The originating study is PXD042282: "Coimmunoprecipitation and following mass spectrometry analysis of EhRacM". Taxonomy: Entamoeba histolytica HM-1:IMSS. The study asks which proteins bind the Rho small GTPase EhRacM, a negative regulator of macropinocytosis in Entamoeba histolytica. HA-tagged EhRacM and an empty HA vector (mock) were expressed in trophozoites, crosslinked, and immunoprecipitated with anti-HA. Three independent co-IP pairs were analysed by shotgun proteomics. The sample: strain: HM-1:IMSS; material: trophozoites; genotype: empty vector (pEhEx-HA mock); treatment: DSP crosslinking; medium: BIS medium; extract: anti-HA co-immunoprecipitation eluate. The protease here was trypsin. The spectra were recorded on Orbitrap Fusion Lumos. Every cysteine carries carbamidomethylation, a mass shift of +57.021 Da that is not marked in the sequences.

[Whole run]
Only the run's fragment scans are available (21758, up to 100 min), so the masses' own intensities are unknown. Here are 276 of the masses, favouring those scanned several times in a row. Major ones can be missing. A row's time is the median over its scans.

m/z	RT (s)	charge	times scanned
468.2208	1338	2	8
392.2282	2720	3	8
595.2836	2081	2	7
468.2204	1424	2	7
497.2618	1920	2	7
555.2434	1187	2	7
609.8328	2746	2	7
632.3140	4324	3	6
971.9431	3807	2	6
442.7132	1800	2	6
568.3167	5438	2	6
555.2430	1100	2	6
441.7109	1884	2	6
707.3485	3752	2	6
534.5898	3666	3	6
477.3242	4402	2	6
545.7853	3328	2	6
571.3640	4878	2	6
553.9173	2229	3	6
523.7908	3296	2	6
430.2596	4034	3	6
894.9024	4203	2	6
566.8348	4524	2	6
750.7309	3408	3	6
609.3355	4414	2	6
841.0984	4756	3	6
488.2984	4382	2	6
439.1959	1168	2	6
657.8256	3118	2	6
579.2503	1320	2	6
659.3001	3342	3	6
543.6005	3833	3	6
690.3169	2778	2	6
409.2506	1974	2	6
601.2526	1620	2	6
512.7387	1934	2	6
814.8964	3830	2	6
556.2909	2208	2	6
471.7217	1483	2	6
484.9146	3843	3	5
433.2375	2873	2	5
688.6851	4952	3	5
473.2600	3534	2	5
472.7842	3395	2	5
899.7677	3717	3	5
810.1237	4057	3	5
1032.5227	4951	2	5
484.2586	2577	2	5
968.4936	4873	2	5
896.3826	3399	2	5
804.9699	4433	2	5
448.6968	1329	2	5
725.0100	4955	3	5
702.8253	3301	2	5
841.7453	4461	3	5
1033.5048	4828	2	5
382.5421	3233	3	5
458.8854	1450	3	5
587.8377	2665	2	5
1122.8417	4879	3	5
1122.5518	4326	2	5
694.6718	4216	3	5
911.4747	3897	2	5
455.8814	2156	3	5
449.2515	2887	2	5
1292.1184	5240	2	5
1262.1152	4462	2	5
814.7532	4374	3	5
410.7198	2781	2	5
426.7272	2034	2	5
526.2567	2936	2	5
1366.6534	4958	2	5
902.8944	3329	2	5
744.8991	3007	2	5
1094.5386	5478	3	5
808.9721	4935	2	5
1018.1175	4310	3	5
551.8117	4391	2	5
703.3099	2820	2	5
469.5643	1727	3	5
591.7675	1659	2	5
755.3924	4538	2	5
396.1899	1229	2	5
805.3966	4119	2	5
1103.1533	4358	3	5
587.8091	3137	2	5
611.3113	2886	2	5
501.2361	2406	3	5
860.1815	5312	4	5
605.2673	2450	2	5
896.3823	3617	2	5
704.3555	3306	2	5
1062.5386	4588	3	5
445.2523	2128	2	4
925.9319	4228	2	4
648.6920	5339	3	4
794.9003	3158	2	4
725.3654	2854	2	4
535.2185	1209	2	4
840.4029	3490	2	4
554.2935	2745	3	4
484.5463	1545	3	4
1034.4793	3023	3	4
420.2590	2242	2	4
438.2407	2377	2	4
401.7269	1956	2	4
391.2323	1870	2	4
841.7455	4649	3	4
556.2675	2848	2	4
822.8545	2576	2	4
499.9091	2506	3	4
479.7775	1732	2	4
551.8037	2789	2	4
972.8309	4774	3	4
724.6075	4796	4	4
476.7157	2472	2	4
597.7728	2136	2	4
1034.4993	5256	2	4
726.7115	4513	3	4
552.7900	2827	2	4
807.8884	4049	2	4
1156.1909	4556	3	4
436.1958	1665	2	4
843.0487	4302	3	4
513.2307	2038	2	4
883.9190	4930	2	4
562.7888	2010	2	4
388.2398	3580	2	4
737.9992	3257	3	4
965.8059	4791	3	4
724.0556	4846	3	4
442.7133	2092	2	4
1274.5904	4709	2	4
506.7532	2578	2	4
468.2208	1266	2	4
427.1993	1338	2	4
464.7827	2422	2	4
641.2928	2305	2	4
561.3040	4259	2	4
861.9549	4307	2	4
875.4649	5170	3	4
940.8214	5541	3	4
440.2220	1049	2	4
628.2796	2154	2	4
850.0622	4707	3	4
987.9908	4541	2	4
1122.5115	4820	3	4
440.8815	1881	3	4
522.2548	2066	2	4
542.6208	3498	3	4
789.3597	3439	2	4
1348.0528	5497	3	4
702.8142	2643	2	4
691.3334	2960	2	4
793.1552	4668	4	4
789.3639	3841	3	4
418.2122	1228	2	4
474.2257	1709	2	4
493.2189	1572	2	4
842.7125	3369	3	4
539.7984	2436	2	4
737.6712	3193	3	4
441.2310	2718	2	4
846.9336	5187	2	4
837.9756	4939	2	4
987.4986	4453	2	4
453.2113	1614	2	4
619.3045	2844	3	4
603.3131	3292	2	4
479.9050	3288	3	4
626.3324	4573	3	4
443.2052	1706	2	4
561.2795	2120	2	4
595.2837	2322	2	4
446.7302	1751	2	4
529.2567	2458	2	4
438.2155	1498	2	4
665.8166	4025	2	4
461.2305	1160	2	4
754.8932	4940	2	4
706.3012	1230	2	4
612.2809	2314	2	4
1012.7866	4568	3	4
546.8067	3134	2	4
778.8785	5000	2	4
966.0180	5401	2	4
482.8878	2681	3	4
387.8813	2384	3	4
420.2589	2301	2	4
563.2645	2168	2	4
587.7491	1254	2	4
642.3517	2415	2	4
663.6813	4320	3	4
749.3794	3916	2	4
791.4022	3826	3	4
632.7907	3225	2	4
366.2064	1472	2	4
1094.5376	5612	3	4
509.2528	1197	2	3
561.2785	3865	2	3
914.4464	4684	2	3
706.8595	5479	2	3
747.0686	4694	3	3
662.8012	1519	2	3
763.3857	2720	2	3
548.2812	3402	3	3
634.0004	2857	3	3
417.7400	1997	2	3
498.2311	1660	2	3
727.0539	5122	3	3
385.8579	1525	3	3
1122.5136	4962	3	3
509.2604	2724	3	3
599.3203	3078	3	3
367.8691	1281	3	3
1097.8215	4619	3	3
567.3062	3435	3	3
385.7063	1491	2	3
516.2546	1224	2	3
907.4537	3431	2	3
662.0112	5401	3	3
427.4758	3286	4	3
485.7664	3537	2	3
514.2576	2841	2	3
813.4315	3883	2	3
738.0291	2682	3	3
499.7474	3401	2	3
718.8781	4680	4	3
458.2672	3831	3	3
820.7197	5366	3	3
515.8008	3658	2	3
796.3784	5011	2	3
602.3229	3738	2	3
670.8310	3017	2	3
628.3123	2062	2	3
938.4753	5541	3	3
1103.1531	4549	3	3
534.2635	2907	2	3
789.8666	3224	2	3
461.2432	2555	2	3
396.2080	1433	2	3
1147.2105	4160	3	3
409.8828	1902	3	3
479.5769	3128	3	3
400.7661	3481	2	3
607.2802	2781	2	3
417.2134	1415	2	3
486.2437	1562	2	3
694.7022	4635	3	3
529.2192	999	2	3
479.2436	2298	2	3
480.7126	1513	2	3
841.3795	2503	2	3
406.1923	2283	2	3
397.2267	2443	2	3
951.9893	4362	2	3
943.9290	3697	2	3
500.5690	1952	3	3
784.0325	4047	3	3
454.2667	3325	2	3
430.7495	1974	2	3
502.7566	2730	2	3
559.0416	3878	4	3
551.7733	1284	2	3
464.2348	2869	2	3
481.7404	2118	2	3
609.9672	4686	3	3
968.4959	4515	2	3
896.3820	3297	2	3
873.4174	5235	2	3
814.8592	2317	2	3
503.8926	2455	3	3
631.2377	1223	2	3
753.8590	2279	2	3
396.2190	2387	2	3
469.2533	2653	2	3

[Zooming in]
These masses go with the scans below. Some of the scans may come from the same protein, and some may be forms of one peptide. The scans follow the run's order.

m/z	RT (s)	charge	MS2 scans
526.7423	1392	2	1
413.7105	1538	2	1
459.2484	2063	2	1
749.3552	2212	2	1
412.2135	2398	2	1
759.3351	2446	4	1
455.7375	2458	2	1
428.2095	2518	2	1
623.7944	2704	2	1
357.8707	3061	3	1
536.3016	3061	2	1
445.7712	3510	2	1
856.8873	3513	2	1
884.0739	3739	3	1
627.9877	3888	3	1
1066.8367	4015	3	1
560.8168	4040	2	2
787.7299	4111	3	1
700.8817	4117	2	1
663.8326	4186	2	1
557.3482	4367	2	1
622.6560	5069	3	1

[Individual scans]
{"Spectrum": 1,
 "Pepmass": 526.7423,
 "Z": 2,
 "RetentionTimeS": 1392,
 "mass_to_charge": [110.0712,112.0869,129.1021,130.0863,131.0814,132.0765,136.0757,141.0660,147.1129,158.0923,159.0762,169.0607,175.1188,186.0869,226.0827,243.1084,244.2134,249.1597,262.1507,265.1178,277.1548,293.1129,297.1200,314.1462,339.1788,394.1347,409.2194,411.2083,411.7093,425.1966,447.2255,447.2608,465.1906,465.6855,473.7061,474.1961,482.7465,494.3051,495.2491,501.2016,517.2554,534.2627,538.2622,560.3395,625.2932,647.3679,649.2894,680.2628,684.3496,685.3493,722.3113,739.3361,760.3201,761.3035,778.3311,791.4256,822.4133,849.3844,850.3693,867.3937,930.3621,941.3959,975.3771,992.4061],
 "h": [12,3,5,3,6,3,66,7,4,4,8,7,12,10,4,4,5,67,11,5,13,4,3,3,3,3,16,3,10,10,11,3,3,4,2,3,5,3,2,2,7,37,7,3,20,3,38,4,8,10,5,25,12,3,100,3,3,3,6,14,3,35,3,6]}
Candidate: ANQNSEFSR
P(correct): 99%
Source protein: Multidrug resistance protein, putative (EHI_100320, C4M0V2)
Fragment ions: imm. R-NH3 112.0869; a2 158.0923; b2-NH3 169.0607; y1 175.1188; b2 186.0869; y2 262.1507; b3-NH3 297.1200; b3 314.1462; y3 409.2194; y7-H2O++ 425.1966; y4 538.2622; y5 625.2932; y6-NH3 722.3113; y6 739.3361; y7-H2O 849.3844; y7-NH3 850.3693; y7 867.3937

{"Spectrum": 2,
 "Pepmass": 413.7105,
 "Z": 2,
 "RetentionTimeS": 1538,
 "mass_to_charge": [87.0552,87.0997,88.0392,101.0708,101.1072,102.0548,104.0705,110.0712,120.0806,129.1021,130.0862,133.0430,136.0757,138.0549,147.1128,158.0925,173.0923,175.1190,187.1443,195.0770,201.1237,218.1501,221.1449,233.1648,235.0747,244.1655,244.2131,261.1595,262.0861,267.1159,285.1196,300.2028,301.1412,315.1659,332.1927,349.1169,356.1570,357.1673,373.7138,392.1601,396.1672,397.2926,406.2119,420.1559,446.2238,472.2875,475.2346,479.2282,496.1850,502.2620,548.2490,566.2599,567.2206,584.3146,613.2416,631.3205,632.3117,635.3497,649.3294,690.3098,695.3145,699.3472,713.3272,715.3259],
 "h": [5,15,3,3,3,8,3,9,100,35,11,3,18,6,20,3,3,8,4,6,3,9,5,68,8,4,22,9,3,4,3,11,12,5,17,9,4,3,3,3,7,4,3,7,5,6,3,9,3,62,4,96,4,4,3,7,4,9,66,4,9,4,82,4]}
Candidate: IFSM[Oxidation]NAK
P(correct): 99%
Source protein: Multidrug resistance protein, putative (EHI_100320, C4M0V2)
Fragment ions: imm. N 87.0552; imm. K 101.1072; imm. F 120.0806; y1-H2O 129.1021; y1-NH3 130.0862; y1 147.1128; y2-NH3 201.1237; y2 218.1501; a2 233.1648; int(SM[Oxidation]) 235.0747; b2 261.1595; int(M[Oxidation]N) 262.0861; y3-NH3 315.1659; y3 332.1927; int(SM[Oxidation]N) 349.1169; y6++ 357.1673; int(SM[Oxidation]NA) 420.1559; y4 479.2282; int(FSM[Oxidation]N) 496.1850; y5-CH4SO 502.2620; y5-H2O 548.2490; y5 566.2599; y6-CH4SO 649.3294; y6-H2O 695.3145; y6 713.3272

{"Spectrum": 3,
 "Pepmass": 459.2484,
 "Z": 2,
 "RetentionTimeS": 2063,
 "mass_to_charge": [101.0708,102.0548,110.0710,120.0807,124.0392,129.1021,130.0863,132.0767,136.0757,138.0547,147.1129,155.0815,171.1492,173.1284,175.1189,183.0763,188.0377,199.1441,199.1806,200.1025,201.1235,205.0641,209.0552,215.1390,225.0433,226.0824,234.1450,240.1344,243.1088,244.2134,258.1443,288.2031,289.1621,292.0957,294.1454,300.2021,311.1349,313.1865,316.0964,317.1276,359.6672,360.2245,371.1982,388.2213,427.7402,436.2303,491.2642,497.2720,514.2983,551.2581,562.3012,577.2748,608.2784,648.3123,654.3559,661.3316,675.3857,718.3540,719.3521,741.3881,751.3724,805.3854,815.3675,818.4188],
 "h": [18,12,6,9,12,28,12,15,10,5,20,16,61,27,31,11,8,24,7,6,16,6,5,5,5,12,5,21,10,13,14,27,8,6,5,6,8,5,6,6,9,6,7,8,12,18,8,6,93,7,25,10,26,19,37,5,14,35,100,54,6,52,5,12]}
Candidate: VVAACELR
P(correct): 95%
Source protein: Multidrug resistance protein, putative (EHI_100320, C4M0V2)
Fragment ions: imm. E 102.0548; a2 171.1492; y1 175.1189; b2 199.1441; y2 288.2031; y4 577.2748; y5 648.3123; y6 719.3521; y7 818.4188
Probably co-isolated: LSGM[Oxidation]PELR (2+), giving b2 201.1235; b3 258.1443; y4 514.2983; y5 661.3316; y6 718.3540; y7 805.3854

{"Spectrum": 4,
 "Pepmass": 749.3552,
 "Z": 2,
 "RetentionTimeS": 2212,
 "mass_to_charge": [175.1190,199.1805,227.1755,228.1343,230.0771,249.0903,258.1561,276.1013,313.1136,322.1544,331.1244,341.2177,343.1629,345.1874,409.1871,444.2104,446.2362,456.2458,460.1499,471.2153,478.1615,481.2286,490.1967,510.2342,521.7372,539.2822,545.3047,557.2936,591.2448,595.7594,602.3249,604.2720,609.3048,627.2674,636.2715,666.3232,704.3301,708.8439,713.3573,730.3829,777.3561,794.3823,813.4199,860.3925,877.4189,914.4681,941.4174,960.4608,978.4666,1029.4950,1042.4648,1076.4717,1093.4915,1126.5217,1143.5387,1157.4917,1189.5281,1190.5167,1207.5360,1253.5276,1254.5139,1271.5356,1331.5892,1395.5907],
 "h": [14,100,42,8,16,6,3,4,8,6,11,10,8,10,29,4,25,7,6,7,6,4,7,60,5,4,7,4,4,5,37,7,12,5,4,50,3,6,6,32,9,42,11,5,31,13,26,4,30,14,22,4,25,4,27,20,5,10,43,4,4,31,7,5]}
Candidate: LLNDTM[Oxidation]QGVTSM[Oxidation]R
P(correct): 99%
Source protein: Multidrug resistance protein, putative (EHI_100320, C4M0V2)
Fragment ions: y1 175.1190; a2 199.1805; b2 227.1755; int(LN) 228.1343; int(ND) 230.0771; int(TM[Oxidation]) 249.0903; y2-CH4SO 258.1561; int(M[Oxidation]Q) 276.1013; int(NDT-H2O) 313.1136; y2 322.1544; int(NDT) 331.1244; b3 341.2177; int(LND) 343.1629; y3-CH4SO 345.1874; y3 409.1871; int(LNDT) 444.2104; y4-CH4SO 446.2362; b4 456.2458; y8++ 471.2153; int(NDTM[Oxidation]) 478.1615; y4 510.2342; y9++ 521.7372; b5-H2O 539.2822; y5-CH4SO 545.3047; b5 557.2936; y6-CH4SO 602.3249; y11-CH4SO++ 604.2720; y5 609.3048; y11-H2O++ 627.2674; y11++ 636.2715; y6 666.3232; b6 704.3301; y7-CH4SO 730.3829; y7-NH3 777.3561; y7 794.3823; y8-CH4SO 877.4189; y8 941.4174; y9-CH4SO 978.4666; y9 1042.4648; y10-CH4SO 1093.4915; y10 1157.4917; y11-CH4SO 1207.5360; y11-H2O 1253.5276; y11-NH3 1254.5139; y11 1271.5356

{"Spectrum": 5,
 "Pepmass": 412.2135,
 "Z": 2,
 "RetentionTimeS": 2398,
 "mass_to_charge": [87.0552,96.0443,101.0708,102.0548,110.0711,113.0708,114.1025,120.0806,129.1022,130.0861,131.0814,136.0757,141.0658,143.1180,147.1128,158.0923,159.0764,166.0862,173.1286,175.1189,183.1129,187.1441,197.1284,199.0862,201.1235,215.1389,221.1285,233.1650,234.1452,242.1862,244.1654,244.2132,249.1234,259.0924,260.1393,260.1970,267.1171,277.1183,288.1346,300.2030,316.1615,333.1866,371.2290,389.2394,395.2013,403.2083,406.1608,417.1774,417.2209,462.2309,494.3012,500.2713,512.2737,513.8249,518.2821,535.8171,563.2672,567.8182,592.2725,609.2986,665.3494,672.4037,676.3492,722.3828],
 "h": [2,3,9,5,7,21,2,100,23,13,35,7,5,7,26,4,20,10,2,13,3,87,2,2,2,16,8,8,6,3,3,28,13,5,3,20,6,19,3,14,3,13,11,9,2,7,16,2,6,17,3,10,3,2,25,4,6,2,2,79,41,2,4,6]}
Candidate: GTFEELK
P(correct): 95%
Source protein: Multidrug resistance protein, putative (EHI_100320, C4M0V2)
Fragment ions: imm. E 102.0548; imm. F 120.0806; y1-H2O 129.1022; y1-NH3 130.0861; a2 131.0814; b2-H2O 141.0658; y1 147.1128; b2 159.0764; y2-H2O 242.1862; y2 260.1970; b3-H2O 288.1346; y3-H2O 371.2290; y3 389.2394; parent-H2O++ 403.2083; int(FEE) 406.1608; b4-H2O 417.1774; y4-H2O 500.2713; y4 518.2821; y5 665.3494
Probably co-isolated: TLFESAR (2+), giving y1 175.1189; b2 215.1389; y3 333.1866; y4 462.2309; y5 609.2986; y6 722.3828

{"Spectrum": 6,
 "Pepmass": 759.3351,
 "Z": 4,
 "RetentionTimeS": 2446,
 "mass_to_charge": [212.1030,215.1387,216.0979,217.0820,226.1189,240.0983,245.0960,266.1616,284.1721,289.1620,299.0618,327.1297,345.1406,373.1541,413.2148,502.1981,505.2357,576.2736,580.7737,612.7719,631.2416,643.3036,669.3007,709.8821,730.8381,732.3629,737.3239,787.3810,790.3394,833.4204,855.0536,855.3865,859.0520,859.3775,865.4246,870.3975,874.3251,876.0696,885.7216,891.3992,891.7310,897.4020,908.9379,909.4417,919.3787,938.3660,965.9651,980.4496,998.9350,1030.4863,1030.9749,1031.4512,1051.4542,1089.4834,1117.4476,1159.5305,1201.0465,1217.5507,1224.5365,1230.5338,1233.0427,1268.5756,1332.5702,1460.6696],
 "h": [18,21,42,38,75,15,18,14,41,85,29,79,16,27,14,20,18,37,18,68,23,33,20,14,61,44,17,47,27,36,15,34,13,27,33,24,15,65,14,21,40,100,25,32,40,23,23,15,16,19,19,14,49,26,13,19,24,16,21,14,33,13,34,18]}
Candidate: DTQPQM[Oxidation]EEENSGVIKDQGIEM[Oxidation]TEEHK
P(correct): 99%
Source protein: Uncharacterized protein (EHI_049680, C4LUG9)
Fragment ions: b2 217.0820; y2-H2O 266.1616; y2 284.1721; b3-H2O 327.1297; b3 345.1406; int(PQM[Oxidation]) 373.1541; y3 413.2148; int(PQM[Oxidation]E) 502.1981; int(PQM[Oxidation]EE) 631.2416; y5 643.3036; y12++ 730.8381; y13++ 787.3810; y6 790.3394; y15-CH4SO++ 833.4204; y7-CH4SO 855.3865; y15++ 865.4246; y23+++ 897.4020; y16++ 908.9379; y16++ M+1 909.4417; y7 919.3787; y17++ 965.9651; y18++ 1030.4863; y9 1089.4834; y20++ 1159.5305; y21-CH4SO++ 1201.0465; y10 1217.5507; y21-NH3++ 1224.5365; y21++ 1233.0427; y11-CH4SO 1268.5756; y11 1332.5702; y12 1460.6696

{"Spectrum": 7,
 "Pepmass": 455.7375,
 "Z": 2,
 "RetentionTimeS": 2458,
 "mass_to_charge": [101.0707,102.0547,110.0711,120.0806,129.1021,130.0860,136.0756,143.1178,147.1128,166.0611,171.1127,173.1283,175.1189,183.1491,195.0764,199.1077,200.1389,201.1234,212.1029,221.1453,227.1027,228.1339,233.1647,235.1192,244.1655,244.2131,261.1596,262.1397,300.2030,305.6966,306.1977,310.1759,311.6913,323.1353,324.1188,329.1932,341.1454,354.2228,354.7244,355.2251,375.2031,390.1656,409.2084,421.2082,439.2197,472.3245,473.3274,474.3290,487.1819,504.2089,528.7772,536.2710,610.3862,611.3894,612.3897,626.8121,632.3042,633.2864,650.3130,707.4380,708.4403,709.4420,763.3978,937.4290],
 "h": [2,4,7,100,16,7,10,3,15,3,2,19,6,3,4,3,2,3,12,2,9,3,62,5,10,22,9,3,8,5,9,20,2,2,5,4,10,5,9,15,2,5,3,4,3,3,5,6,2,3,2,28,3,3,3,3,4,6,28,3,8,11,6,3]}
Candidate: FINPEYK
P(correct): 99%
Source protein: Multidrug resistance protein, putative (EHI_100320, C4M0V2)
Fragment ions: imm. E 102.0547; imm. F 120.0806; y1-H2O 129.1021; y1-NH3 130.0860; imm. Y 136.0756; y1 147.1128; int(PE-CO) 199.1077; int(IN-CO) 200.1389; int(NP) 212.1029; int(PE) 227.1027; int(IN) 228.1339; a2 233.1647; b2 261.1596; y2 310.1759; int(NPE-H2O) 323.1353; int(NPE) 341.1454; b3 375.2031; int(PEY) 390.1656; y3-H2O 421.2082; y3 439.2197; int(NPEY) 504.2089; y4 536.2710; y5-H2O 632.3042; y5-NH3 633.2864; y5 650.3130; y6 763.3978

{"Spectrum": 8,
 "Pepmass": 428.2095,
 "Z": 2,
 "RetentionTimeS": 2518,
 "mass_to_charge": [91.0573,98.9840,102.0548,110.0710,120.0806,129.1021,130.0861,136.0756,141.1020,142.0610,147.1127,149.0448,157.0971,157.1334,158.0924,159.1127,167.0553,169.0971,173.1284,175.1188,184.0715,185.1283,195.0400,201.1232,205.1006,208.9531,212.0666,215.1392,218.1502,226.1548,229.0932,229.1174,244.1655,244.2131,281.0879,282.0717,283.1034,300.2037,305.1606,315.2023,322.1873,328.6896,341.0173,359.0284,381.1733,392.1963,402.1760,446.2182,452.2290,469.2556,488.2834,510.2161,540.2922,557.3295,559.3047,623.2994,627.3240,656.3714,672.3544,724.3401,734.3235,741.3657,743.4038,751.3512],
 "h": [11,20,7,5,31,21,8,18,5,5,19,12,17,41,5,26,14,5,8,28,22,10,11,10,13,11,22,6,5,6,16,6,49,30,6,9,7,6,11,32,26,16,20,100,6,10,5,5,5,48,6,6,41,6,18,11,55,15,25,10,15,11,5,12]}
Candidate: NNSAFFR
P(correct): 99%
Source protein: Multidrug resistance protein, putative (EHI_100320, C4M0V2)
Fragment ions: imm. F 120.0806; y1-NH3 158.0924; y1 175.1188; b2-NH3 212.0666; b2 229.0932; y2-NH3 305.1606; y2 322.1873; y3-NH3 452.2290; y3 469.2556; y4 540.2922; y5 627.3240; y6-NH3 724.3401; y6 741.3657

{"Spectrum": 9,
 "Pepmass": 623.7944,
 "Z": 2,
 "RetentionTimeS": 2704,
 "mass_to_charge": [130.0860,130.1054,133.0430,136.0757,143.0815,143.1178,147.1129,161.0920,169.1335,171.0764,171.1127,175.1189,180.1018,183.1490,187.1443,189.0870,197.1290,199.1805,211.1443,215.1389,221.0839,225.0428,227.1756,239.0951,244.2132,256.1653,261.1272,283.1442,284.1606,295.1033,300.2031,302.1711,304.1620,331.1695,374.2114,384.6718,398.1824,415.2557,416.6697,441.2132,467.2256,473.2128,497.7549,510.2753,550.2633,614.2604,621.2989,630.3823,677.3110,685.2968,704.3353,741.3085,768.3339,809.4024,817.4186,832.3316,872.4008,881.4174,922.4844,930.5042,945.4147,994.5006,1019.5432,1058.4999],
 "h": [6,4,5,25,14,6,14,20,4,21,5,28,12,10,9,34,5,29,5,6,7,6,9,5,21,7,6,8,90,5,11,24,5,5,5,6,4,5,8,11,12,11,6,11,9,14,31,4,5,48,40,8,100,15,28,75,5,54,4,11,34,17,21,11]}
Candidate: STLIM[Oxidation]AM[Oxidation]YER
P(correct): 99%
Source protein: Multidrug resistance protein, putative (EHI_100320, C4M0V2)
Fragment ions: imm. Y 136.0757; a2 161.0920; b2-H2O 171.0764; y1 175.1189; int(TL-CO) 187.1443; b2 189.0870; int(TL-H2O) 197.1290; int(LI-CO) 199.1805; int(TL) 215.1389; int(LI) 227.1756; int(IM[Oxidation]) 261.1272; b3-H2O 284.1606; b3 302.1711; y2 304.1620; int(LIM[Oxidation]) 374.2114; y6-CH4SO++ 384.6718; b4 415.2557; y6++ 416.6697; y7-CH4SO++ 441.2132; y3 467.2256; y7++ 473.2128; y4-CH4SO 550.2633; y4 614.2604; y5-CH4SO 621.2989; y5 685.2968; y6-CH4SO 768.3339; y6 832.3316; y7-CH4SO 881.4174; y7 945.4147; y8-CH4SO 994.5006; y8 1058.4999

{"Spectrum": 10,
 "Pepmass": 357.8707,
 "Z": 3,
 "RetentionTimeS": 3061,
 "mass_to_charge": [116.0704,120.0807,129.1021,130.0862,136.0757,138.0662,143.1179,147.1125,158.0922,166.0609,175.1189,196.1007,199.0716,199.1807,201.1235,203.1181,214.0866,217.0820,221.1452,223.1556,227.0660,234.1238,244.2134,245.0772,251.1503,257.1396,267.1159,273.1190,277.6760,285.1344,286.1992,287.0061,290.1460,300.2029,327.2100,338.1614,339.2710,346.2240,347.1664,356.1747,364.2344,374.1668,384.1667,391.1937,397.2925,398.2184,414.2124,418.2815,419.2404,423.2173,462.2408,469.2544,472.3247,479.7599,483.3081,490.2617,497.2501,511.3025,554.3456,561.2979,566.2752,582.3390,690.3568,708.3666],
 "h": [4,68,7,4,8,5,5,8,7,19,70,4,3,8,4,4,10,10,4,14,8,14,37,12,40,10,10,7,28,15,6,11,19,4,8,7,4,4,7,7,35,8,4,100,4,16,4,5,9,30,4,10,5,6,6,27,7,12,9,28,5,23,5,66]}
Candidate: LLHFAVTDR
P(correct): 99%
Source protein: Uncharacterized protein (EHI_049680, C4LUG9)
Fragment ions: imm. F 120.0807; y1-NH3 158.0922; y1 175.1189; y3++ 196.1007; int(TD-H2O) 199.0716; a2 199.1807; int(VT) 201.1235; int(TD) 217.0820; int(LH-CO) 223.1556; int(LH) 251.1503; int(HF-CO) 257.1396; y2-NH3 273.1190; int(HF) 285.1344; y2 290.1460; b3-H2O 346.2240; int(HFA) 356.1747; b3 364.2344; y3-NH3 374.1668; y3 391.1937; int(LHF) 398.2184; y7-H2O++ 414.2124; y7++ 423.2173; int(LHFA) 469.2544; y8++ 479.7599; a4 483.3081; y4 490.2617; b4 511.3025; a5 554.3456; y5 561.2979; b5 582.3390; y6-H2O 690.3568; y6 708.3666

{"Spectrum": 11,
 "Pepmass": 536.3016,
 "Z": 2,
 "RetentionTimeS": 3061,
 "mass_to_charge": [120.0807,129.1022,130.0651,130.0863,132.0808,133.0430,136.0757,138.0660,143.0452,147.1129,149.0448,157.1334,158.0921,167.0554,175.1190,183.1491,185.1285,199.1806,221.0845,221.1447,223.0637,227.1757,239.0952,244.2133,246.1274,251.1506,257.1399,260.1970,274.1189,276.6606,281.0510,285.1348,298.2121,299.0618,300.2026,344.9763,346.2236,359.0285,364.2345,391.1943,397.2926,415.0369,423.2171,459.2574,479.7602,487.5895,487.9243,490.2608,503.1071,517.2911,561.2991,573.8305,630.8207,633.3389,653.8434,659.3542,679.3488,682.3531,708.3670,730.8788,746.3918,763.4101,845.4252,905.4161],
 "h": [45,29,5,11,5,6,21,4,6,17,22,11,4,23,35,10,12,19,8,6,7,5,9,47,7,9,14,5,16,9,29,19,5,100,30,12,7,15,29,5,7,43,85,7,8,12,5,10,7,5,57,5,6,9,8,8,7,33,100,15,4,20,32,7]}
The same neutral mass as scan 10, at another charge and at about the same time. Shared peaks include scan 10's b3, y1, y3, y4, y5, y6, y7++ and y8++.
Candidate: LLHFAVTDR
P(correct): 99%
Source protein: Uncharacterized protein (EHI_049680, C4LUG9)
Fragment ions: imm. F 120.0807; y1-NH3 158.0921; y1 175.1190; a2 199.1806; b2 227.1757; b3-H2O 346.2236; b3 364.2345; y3 391.1943; y7++ 423.2171; y8++ 479.7602; y4 490.2608; y5 561.2991; y6 708.3670; y7 845.4252

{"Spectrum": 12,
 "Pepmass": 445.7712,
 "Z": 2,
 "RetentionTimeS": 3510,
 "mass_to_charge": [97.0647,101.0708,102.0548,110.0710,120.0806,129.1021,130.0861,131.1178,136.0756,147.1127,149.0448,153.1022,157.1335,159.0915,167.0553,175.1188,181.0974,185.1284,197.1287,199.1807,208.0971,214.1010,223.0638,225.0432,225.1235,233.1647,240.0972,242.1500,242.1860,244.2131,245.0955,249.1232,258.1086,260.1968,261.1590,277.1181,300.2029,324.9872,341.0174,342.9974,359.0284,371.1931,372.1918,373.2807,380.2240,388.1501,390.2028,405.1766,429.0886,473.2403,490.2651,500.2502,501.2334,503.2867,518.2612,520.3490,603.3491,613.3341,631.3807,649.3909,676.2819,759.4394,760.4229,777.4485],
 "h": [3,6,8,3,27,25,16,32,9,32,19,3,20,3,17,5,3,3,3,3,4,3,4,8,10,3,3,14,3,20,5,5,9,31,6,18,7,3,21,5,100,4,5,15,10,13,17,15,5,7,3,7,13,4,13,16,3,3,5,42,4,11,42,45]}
Candidate: IQEFLLK
P(correct): 99%
Source protein: Multidrug resistance protein, putative (EHI_100320, C4M0V2)
Fragment ions: imm. Q 101.0708; imm. E 102.0548; imm. F 120.0806; y1-H2O 129.1021; y1-NH3 130.0861; y1 147.1127; b2-NH3 225.1235; int(FL-CO) 233.1647; int(QE-H2O) 240.0972; b2 242.1500; y2-H2O 242.1860; int(EF-CO) 249.1232; int(QE) 258.1086; y2 260.1968; int(FL) 261.1590; int(EF) 277.1181; b3 371.1931; int(EFL-H2O) 372.1918; y3 373.2807; y6-H2O++ 380.2240; int(EFL) 390.2028; int(QEF) 405.1766; a4 490.2651; b4-H2O 500.2502; b4-NH3 501.2334; int(EFLL) 503.2867; b4 518.2612; y4 520.3490; b5-H2O 613.3341; y5-H2O 631.3807; y5 649.3909; y6-H2O 759.4394; y6-NH3 760.4229; y6 777.4485

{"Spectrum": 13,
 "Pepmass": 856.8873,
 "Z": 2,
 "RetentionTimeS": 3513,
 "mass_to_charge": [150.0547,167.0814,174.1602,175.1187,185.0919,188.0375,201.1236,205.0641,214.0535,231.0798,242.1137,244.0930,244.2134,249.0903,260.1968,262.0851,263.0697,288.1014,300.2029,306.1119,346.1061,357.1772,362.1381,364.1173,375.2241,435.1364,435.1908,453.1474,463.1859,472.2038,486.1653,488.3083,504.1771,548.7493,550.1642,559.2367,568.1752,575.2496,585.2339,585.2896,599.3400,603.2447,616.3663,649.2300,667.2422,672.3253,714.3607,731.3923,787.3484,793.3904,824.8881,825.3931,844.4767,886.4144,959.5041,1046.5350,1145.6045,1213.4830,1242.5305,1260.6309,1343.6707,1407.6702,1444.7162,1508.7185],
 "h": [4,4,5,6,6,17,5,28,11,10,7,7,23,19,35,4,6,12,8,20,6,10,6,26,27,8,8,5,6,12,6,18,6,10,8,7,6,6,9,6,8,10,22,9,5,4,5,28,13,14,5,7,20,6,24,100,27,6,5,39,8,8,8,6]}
Candidate: GM[Oxidation]TM[Oxidation]DVSDIDQLDIK
P(correct): 99%
Source protein: Multidrug resistance protein, putative (EHI_100320, C4M0V2)
Fragment ions: b2 205.0641; int(M[Oxidation]T-H2O) 231.0798; b3-CH4SO 242.1137; int(DQ) 244.0930; int(M[Oxidation]T) 249.0903; y2 260.1968; int(M[Oxidation]D) 263.0697; b3-H2O 288.1014; b3 306.1119; int(TM[Oxidation]D-H2O) 346.1061; int(IDQ) 357.1772; int(M[Oxidation]DV) 362.1381; int(TM[Oxidation]D) 364.1173; y3 375.2241; b4-H2O 435.1364; b4 453.1474; int(TM[Oxidation]DV) 463.1859; int(DIDQ) 472.2038; y4 488.3083; b5-CH4SO 504.1771; b5-H2O 550.1642; b5 568.1752; y5-NH3 599.3400; b6-CH4SO 603.2447; y5 616.3663; b6-H2O 649.2300; b6 667.2422; y6-NH3 714.3607; y6 731.3923; parent-CH4SO++ 824.8881; parent-CH4SO++ M+1 825.3931; y7 844.4767; y8 959.5041; y9 1046.5350; y10 1145.6045; y11 1260.6309; y12-CH4SO 1343.6707; y12 1407.6702; y13-CH4SO 1444.7162; y13 1508.7185

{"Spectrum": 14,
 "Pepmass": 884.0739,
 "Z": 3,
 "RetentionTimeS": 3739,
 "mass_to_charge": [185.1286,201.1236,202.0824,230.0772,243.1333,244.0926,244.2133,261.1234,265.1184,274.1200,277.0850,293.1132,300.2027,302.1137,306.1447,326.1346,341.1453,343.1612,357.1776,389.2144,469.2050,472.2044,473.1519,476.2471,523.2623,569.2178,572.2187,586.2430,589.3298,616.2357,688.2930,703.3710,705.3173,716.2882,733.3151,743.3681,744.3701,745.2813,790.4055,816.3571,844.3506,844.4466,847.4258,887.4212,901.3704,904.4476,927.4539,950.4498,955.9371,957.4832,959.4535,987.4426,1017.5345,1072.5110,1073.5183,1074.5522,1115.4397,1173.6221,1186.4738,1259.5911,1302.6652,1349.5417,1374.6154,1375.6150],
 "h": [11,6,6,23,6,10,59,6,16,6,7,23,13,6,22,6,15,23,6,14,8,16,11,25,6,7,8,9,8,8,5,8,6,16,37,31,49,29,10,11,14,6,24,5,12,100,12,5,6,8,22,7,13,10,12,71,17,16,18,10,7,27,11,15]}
Candidate: NDLENFPGADQM[Oxidation]EVGIGGSNLSGGQK
P(correct): 99%
Source protein: Multidrug resistance protein, putative (EHI_100320, C4M0V2)
Fragment ions: int(LS) 201.1236; a2 202.0824; b2 230.0772; int(LE) 243.1333; int(EN) 244.0926; int(M[Oxidation]E) 277.0850; b3-NH3 326.1346; int(PGAD) 341.1453; b3 343.1612; int(LEN) 357.1776; y4 389.2144; int(PGADQ) 469.2050; b4 472.2044; y5 476.2471; b5-NH3 569.2178; b5 586.2430; y6 589.3298; int(PGADQM[Oxidation]) 616.2357; y7 703.3710; a6 705.3173; b6-NH3 716.2882; b6 733.3151; y8 790.4055; y9 847.4258; y10-NH3 887.4212; y10 904.4476; y20-CH4SO++ 927.4539; y20-H2O++ 950.4498; y20++ 959.4535; y11 1017.5345; y12 1074.5522; y13 1173.6221; y14 1302.6652

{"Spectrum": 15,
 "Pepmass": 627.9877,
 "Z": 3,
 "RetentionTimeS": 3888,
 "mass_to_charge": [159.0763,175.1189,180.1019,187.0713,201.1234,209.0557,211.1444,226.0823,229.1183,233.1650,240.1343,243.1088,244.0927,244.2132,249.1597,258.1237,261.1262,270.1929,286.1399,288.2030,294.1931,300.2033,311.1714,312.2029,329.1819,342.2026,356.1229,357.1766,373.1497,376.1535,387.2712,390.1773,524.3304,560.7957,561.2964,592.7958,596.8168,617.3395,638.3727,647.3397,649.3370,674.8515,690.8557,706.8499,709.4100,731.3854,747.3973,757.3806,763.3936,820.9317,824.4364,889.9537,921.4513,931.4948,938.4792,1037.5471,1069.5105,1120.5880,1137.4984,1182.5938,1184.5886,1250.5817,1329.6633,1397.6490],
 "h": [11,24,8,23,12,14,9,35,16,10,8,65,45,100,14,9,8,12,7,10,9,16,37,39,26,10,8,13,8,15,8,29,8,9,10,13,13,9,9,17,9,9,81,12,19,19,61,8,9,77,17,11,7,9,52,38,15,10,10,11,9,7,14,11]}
Candidate: ADGIIDLM[Oxidation]VNDANHVLR
P(correct): 99%
Source protein: Uncharacterized protein (EHI_049680, C4LUG9)
Fragment ions: a2 159.0763; y1 175.1189; b2 187.0713; b3-H2O 226.0823; b3 244.0927; y2-H2O 270.1929; int(DGI) 286.1399; y2 288.2030; a4 329.1819; int(IID) 342.2026; b4 357.1766; int(DLM[Oxidation]) 376.1535; y3 387.2712; y4 524.3304; y10-CH4SO++ 560.7957; y10-CH4SO++ M+1 561.2964; y10++ 592.7958; y11-CH4SO++ 617.3395; y5 638.3727; y11++ 649.3370; y12-CH4SO++ 674.8515; y12++ 706.8499; y6 709.4100; y13++ 763.3936; y7 824.4364; y8-NH3 921.4513; y8 938.4792; y9 1037.5471; y10-CH4SO 1120.5880; y10 1184.5886

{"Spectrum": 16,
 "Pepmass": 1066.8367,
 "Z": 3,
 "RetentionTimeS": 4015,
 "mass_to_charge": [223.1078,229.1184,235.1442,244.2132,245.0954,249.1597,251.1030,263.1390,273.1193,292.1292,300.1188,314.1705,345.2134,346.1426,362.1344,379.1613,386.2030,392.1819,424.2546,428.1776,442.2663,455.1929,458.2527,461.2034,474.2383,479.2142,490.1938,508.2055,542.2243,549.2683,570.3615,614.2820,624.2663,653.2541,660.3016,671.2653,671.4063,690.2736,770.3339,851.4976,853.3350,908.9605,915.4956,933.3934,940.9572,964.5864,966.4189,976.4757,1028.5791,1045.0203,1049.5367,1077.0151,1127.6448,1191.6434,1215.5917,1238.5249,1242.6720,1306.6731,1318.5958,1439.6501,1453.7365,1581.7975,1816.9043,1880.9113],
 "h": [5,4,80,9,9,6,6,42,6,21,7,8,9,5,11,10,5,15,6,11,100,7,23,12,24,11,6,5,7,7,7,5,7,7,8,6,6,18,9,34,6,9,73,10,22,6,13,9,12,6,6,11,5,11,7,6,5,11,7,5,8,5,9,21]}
Candidate: YVESYQYISNAPSDQFDYLPM[Oxidation]TKPPTK
P(correct): 99%
Source protein: Uncharacterized protein (EHI_049680, C4LUG9)
Fragment ions: int(SY-CO) 223.1078; int(VE) 229.1184; a2 235.1442; int(PM[Oxidation]) 245.0954; int(SY) 251.1030; b2 263.1390; int(SNA) 273.1193; int(YQ) 292.1292; int(PSD) 300.1188; y3 345.2134; int(PM[Oxidation]T) 346.1426; int(SYQ) 379.1613; int(ISNA) 386.2030; b3 392.1819; y4-H2O 424.2546; int(PSDQ) 428.1776; y4 442.2663; int(YQY) 455.1929; y8++ 458.2527; b4-H2O 461.2034; int(PM[Oxidation]TK) 474.2383; b4 479.2142; int(ESYQ) 508.2055; int(SYQY) 542.2243; y5 570.3615; b5-H2O 624.2663; y6 671.4063; int(PSDQFD) 690.2736; b6 770.3339; y8-CH4SO 851.4976; y16-CH4SO++ 908.9605; y8 915.4956; b7 933.3934; y16++ 940.9572; y9-CH4SO 964.5864; y17++ 976.4757; y9 1028.5791; y19-CH4SO++ 1045.0203; y19++ 1077.0151; y10-CH4SO 1127.6448; y10 1191.6434; y11-CH4SO 1242.6720; y11 1306.6731; b11 1318.5958; y12 1453.7365; y13 1581.7975; y16-CH4SO 1816.9043; y16 1880.9113

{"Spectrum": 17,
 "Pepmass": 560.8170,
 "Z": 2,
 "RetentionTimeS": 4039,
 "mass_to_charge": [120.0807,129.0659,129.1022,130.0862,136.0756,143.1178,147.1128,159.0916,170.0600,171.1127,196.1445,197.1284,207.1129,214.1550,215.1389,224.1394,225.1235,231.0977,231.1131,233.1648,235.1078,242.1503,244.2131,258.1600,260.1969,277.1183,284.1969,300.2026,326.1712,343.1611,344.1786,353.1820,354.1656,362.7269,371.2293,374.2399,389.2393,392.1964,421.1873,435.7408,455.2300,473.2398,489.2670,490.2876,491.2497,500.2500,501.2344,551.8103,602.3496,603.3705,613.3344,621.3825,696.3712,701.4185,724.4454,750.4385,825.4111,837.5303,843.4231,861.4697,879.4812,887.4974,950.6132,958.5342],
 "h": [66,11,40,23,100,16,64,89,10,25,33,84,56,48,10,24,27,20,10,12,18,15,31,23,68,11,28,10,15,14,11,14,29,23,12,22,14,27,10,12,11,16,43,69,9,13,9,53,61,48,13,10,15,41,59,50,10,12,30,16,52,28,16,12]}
Candidate: QLEFITEIK
P(correct): 99%
Source protein: Uncharacterized protein (EHI_049680, C4LUG9)
Fragment ions: imm. F 120.0807; y1-H2O 129.1022; y1-NH3 130.0862; y1 147.1128; int(IT-H2O) 197.1284; a2 214.1550; int(IT) 215.1389; b2-H2O 224.1394; b2-NH3 225.1235; int(TE) 231.0977; b2 242.1503; y2 260.1969; int(EF) 277.1183; int(ITE-H2O) 326.1712; int(ITE) 344.1786; b3-H2O 353.1820; b3-NH3 354.1656; y3-H2O 371.2293; y3 389.2393; y4 490.2876; int(EFIT) 491.2497; b4-H2O 500.2500; b4-NH3 501.2344; parent-H2O++ 551.8103; y5 603.3705; b5-H2O 613.3344; y6 750.4385; b7-H2O 843.4231; y7-H2O 861.4697; y7 879.4812

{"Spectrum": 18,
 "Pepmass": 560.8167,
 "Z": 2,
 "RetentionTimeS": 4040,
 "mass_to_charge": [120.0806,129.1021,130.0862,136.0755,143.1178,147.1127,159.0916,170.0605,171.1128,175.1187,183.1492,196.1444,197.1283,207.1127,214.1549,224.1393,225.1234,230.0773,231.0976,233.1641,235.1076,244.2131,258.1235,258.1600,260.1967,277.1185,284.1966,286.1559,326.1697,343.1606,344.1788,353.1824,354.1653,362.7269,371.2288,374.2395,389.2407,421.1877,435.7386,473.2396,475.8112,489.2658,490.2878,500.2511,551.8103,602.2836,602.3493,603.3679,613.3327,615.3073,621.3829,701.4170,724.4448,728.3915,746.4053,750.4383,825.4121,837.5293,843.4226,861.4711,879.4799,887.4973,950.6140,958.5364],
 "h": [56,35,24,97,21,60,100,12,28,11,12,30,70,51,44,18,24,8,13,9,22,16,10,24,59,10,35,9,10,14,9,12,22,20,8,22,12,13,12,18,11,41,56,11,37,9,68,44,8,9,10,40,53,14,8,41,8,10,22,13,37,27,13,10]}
Same precursor as scan 17 and at about the same time. Shared peaks include scan 17's y1, y2, y3, y4, y5, y6 and y7.
Candidate: QLEFITEIK
P(correct): 99%
Source protein: Uncharacterized protein (EHI_049680, C4LUG9)
Fragment ions: imm. F 120.0806; y1-H2O 129.1021; y1-NH3 130.0862; y1 147.1127; a2 214.1549; b2-H2O 224.1393; b2-NH3 225.1234; y2 260.1967; int(ITE-H2O) 326.1697; int(ITE) 344.1788; b3-H2O 353.1824; b3-NH3 354.1653; y3-H2O 371.2288; y3 389.2407; y4 490.2878; b4-H2O 500.2511; parent-H2O++ 551.8103; y5 603.3679; b5-H2O 613.3327; y6 750.4383; b7-H2O 843.4226; y7-H2O 861.4711; y7 879.4799

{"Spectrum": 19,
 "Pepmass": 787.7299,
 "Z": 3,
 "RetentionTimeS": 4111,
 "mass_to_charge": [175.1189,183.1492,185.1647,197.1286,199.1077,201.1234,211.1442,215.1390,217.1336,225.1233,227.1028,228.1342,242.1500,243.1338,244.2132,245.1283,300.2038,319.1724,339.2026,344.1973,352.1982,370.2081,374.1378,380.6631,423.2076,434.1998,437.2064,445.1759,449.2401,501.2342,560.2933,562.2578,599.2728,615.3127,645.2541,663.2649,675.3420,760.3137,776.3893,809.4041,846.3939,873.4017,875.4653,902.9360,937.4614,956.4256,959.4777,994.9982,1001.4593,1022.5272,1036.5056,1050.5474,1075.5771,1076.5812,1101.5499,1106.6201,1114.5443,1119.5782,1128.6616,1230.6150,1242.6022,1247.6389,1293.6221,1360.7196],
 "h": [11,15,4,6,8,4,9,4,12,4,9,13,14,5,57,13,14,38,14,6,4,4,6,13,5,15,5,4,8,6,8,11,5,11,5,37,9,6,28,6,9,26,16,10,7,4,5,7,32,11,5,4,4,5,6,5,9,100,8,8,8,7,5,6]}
Candidate: KM[Oxidation]EEEPIQIQPFVTLQN[Deamidated]GSR
P(correct): 98%
Source protein: Uncharacterized protein (EHI_049680, C4LUG9)
Fragment ions: y1 175.1189; int(PI-CO) 183.1492; int(TL-H2O) 197.1286; int(EP-CO) 199.1077; int(VT) 201.1234; int(PI) 211.1442; int(TL) 215.1390; int(PF-CO) 217.1336; int(EP) 227.1028; int(IQ) 242.1500; int(PF) 245.1283; y3 319.1724; int(PIQ) 339.2026; int(PFV) 344.1973; int(QIQ) 370.2081; b6++ 380.6631; y4 434.1998; b7++ 437.2064; b8++ 501.2342; y10++ 560.2933; y5 562.2578; y11-H2O++ 615.3127; b5-H2O 645.2541; b5 663.2649; y6 675.3420; b6 760.3137; y7 776.3893; b7-CH4SO 809.4041; b7 873.4017; y8 875.4653; b8-CH4SO 937.4614; b8 1001.4593; y9 1022.5272; b9-CH4SO 1050.5474; b9 1114.5443; y10 1119.5782; y11-NH3 1230.6150; b10 1242.6022; y11 1247.6389; y12 1360.7196

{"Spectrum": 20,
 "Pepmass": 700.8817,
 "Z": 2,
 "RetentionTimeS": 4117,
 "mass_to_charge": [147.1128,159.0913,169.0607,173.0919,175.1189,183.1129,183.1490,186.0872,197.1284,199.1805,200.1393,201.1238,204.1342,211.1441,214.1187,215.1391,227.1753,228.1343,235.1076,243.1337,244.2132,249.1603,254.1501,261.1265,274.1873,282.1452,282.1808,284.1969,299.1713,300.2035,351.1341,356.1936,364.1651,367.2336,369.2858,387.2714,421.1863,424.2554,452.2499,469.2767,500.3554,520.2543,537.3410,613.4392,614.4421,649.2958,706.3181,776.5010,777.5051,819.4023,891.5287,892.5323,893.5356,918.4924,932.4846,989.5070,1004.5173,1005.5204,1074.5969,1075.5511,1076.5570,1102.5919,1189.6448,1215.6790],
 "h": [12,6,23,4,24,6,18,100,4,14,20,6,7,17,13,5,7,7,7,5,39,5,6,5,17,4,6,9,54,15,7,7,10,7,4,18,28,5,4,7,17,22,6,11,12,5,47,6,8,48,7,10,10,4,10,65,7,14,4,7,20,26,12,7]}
Candidate: GQLIGIIGEVGCGK
P(correct): 99%
Source protein: Multidrug resistance protein, putative (EHI_100320, C4M0V2)
Fragment ions: y1 147.1128; b2-NH3 169.0607; b2 186.0872; int(LI-CO) 199.1805; y2 204.1342; int(LI) 227.1753; b3-NH3 282.1452; int(LIG) 284.1969; b3 299.1713; y3 364.1651; y4 421.1863; b5-NH3 452.2499; b5 469.2767; y5 520.2543; y6 649.2958; y7 706.3181; y8 819.4023; y9 932.4846; y10 989.5070; y11 1102.5919; y12 1215.6790

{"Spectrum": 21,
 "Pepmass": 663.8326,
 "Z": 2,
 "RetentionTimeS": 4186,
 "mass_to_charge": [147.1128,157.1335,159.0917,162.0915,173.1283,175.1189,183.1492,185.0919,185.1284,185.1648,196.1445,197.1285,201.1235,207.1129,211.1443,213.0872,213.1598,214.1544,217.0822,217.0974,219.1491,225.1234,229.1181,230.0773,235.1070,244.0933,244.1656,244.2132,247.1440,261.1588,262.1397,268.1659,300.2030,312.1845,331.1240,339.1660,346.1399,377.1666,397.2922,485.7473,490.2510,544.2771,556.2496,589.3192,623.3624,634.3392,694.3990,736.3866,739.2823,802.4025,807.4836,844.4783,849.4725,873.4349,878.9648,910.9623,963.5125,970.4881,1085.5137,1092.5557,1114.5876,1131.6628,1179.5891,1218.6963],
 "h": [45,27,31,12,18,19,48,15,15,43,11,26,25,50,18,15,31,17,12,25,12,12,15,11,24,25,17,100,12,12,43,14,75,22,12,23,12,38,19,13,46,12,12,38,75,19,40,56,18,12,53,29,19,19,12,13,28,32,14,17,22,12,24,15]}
Candidate: FSENLFVIDDK
P(correct): 99%
Source protein: Multidrug resistance protein, putative (EHI_100320, C4M0V2)
Fragment ions: y1 147.1128; a2 207.1129; b2-H2O 217.0974; b2 235.1070; y2 262.1397; int(SEN) 331.1240; b3-H2O 346.1399; y3 377.1666; y4 490.2510; y5 589.3192; y6 736.3866; y7 849.4725; y8 963.5125; y9 1092.5557; y10 1179.5891

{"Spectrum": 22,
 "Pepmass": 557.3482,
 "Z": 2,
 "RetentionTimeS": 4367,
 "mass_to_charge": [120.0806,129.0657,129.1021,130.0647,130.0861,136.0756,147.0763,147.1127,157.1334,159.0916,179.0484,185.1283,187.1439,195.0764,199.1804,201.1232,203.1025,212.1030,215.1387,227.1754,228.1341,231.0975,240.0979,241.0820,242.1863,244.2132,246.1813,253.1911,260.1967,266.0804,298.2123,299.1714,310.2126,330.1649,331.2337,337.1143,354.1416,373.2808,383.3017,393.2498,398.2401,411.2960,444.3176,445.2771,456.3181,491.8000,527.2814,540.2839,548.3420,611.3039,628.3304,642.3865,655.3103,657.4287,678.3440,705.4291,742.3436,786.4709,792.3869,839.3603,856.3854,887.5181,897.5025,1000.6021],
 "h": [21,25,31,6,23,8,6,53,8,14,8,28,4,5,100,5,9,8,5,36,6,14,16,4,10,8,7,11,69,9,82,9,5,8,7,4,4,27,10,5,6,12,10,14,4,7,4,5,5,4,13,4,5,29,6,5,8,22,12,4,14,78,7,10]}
Candidate: LLTEVLNAIK
P(correct): 99%
Source protein: Multidrug resistance protein, putative (EHI_100320, C4M0V2)
Fragment ions: y1-H2O 129.1021; y1-NH3 130.0861; y1 147.1127; int(AI-CO) 157.1334; int(AI) 185.1283; int(LT-CO) 187.1439; a2 199.1804; int(TE-CO) 203.1025; int(LT) 215.1387; b2 227.1754; int(LN) 228.1341; int(TE) 231.0975; y2-H2O 242.1863; y2 260.1967; int(LNA) 299.1714; b3-H2O 310.2126; int(TEV) 330.1649; y3 331.2337; int(VLNA) 398.2401; y4 445.2771; y9-H2O++ 491.8000; parent-H2O++ 548.3420; y6 657.4287; y7 786.4709; y8 887.5181; y9 1000.6021

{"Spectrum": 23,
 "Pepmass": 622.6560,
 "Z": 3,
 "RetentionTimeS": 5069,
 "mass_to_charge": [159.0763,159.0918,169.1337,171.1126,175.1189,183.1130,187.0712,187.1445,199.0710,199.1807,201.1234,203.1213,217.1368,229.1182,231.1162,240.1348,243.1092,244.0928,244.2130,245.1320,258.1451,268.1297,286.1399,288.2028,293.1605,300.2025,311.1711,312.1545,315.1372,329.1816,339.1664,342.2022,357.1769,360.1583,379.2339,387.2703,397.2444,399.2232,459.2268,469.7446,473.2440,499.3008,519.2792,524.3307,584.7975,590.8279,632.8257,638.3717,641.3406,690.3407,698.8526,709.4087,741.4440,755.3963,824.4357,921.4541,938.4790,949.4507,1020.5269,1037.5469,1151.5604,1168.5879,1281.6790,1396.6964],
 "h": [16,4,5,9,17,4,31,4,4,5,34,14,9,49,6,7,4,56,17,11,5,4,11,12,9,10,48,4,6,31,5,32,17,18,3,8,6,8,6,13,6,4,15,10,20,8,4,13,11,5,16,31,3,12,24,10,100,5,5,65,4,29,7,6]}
Compared with scan 15, the neutral mass is about 16.00 Da lighter. Shared peaks include that scan's y2, y3, y4, y5, y6, y7, y8 and y9. Shifted by that mass, divided by the ion's charge: scan 15's y10 to 1168.5879, y10++ to 584.7975, y11++ to 641.3406, y12++ to 698.8526, y13++ to 755.3963.
Candidate: ADGIIDLMVNDANHVLR
P(correct): 99%
Source protein: Uncharacterized protein (EHI_049680, C4LUG9)
Fragment ions: a2 159.0763; int(GI) 171.1126; y1 175.1189; b2 187.0712; int(ID-CO) 201.1234; int(MV-CO) 203.1213; int(LM-CO) 217.1368; int(ID) 229.1182; int(MV) 231.1162; b3 244.0928; int(LM) 245.1320; int(DGI) 286.1399; y2 288.2028; a4 329.1816; b4-H2O 339.1664; int(IID) 342.2022; b4 357.1769; int(DLM) 360.1583; y3 387.2703; int(DGII) 399.2232; int(DLMV) 459.2268; y8++ 469.7446; int(IDLM) 473.2440; y9++ 519.2792; y4 524.3307; y10++ 584.7975; y11-NH3++ 632.8257; y5 638.3717; y11++ 641.3406; y12-NH3++ 690.3407; y12++ 698.8526; y6 709.4087; y13++ 755.3963; y7 824.4357; y8-NH3 921.4541; y8 938.4790; y9-NH3 1020.5269; y9 1037.5469; y10-NH3 1151.5604; y10 1168.5879; y11 1281.6790; y12 1396.6964

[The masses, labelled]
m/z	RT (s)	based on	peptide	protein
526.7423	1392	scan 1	ANQNSEFSR	Multidrug resistance protein, putative (C4M0V2)
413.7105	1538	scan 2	IFSM[Oxidation]NAK	Multidrug resistance protein, putative (C4M0V2)
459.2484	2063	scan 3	VVAACELR	Multidrug resistance protein, putative (C4M0V2)
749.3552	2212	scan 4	LLNDTM[Oxidation]QGVTSM[Oxidation]R	Multidrug resistance protein, putative (C4M0V2)
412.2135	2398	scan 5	GTFEELK	Multidrug resistance protein, putative (C4M0V2)
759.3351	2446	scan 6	DTQPQM[Oxidation]EEENSGVIKDQGIEM[Oxidation]TEEHK	Uncharacterized protein (C4LUG9)
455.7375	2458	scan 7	FINPEYK	Multidrug resistance protein, putative (C4M0V2)
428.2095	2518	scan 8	NNSAFFR	Multidrug resistance protein, putative (C4M0V2)
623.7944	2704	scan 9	STLIM[Oxidation]AM[Oxidation]YER	Multidrug resistance protein, putative (C4M0V2)
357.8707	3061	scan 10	LLHFAVTDR	Uncharacterized protein (C4LUG9)
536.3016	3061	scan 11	LLHFAVTDR	Uncharacterized protein (C4LUG9)
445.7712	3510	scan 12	IQEFLLK	Multidrug resistance protein, putative (C4M0V2)
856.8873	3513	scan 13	GM[Oxidation]TM[Oxidation]DVSDIDQLDIK	Multidrug resistance protein, putative (C4M0V2)
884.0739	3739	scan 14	NDLENFPGADQM[Oxidation]EVGIGGSNLSGGQK	Multidrug resistance protein, putative (C4M0V2)
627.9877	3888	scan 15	ADGIIDLM[Oxidation]VNDANHVLR	Uncharacterized protein (C4LUG9)
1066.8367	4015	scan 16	YVESYQYISNAPSDQFDYLPM[Oxidation]TKPPTK	Uncharacterized protein (C4LUG9)
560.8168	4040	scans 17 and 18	QLEFITEIK	Uncharacterized protein (C4LUG9)
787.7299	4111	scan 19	KM[Oxidation]EEEPIQIQPFVTLQN[Deamidated]GSR	Uncharacterized protein (C4LUG9)
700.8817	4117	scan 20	GQLIGIIGEVGCGK	Multidrug resistance protein, putative (C4M0V2)
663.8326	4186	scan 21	FSENLFVIDDK	Multidrug resistance protein, putative (C4M0V2)
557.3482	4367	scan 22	LLTEVLNAIK	Multidrug resistance protein, putative (C4M0V2)
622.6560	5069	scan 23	ADGIIDLMVNDANHVLR	Uncharacterized protein (C4LUG9)

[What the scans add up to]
- Scans 1, 2, 3, 4, 5, 7, 8, 9, 12, 13, 14, 20, 21 and 22: 14 peptides of Multidrug resistance protein, putative (EHI_100320, C4M0V2). These scans cover residues 214-220, 319-333, 466-482, 573-582, 673-685, 687-693, 746-759, 815-848, 923-938, 1029-1035 and 1103-1113 of its 1600 residues.
- Scans 6, 10, 11, 15, 16, 17, 18, 19 and 23: 6 peptides of Uncharacterized protein (EHI_049680, C4LUG9). These scans cover residues 506-522, 545-553, 740-766, 810-829, 834-842 and 861-886 of its 909 residues.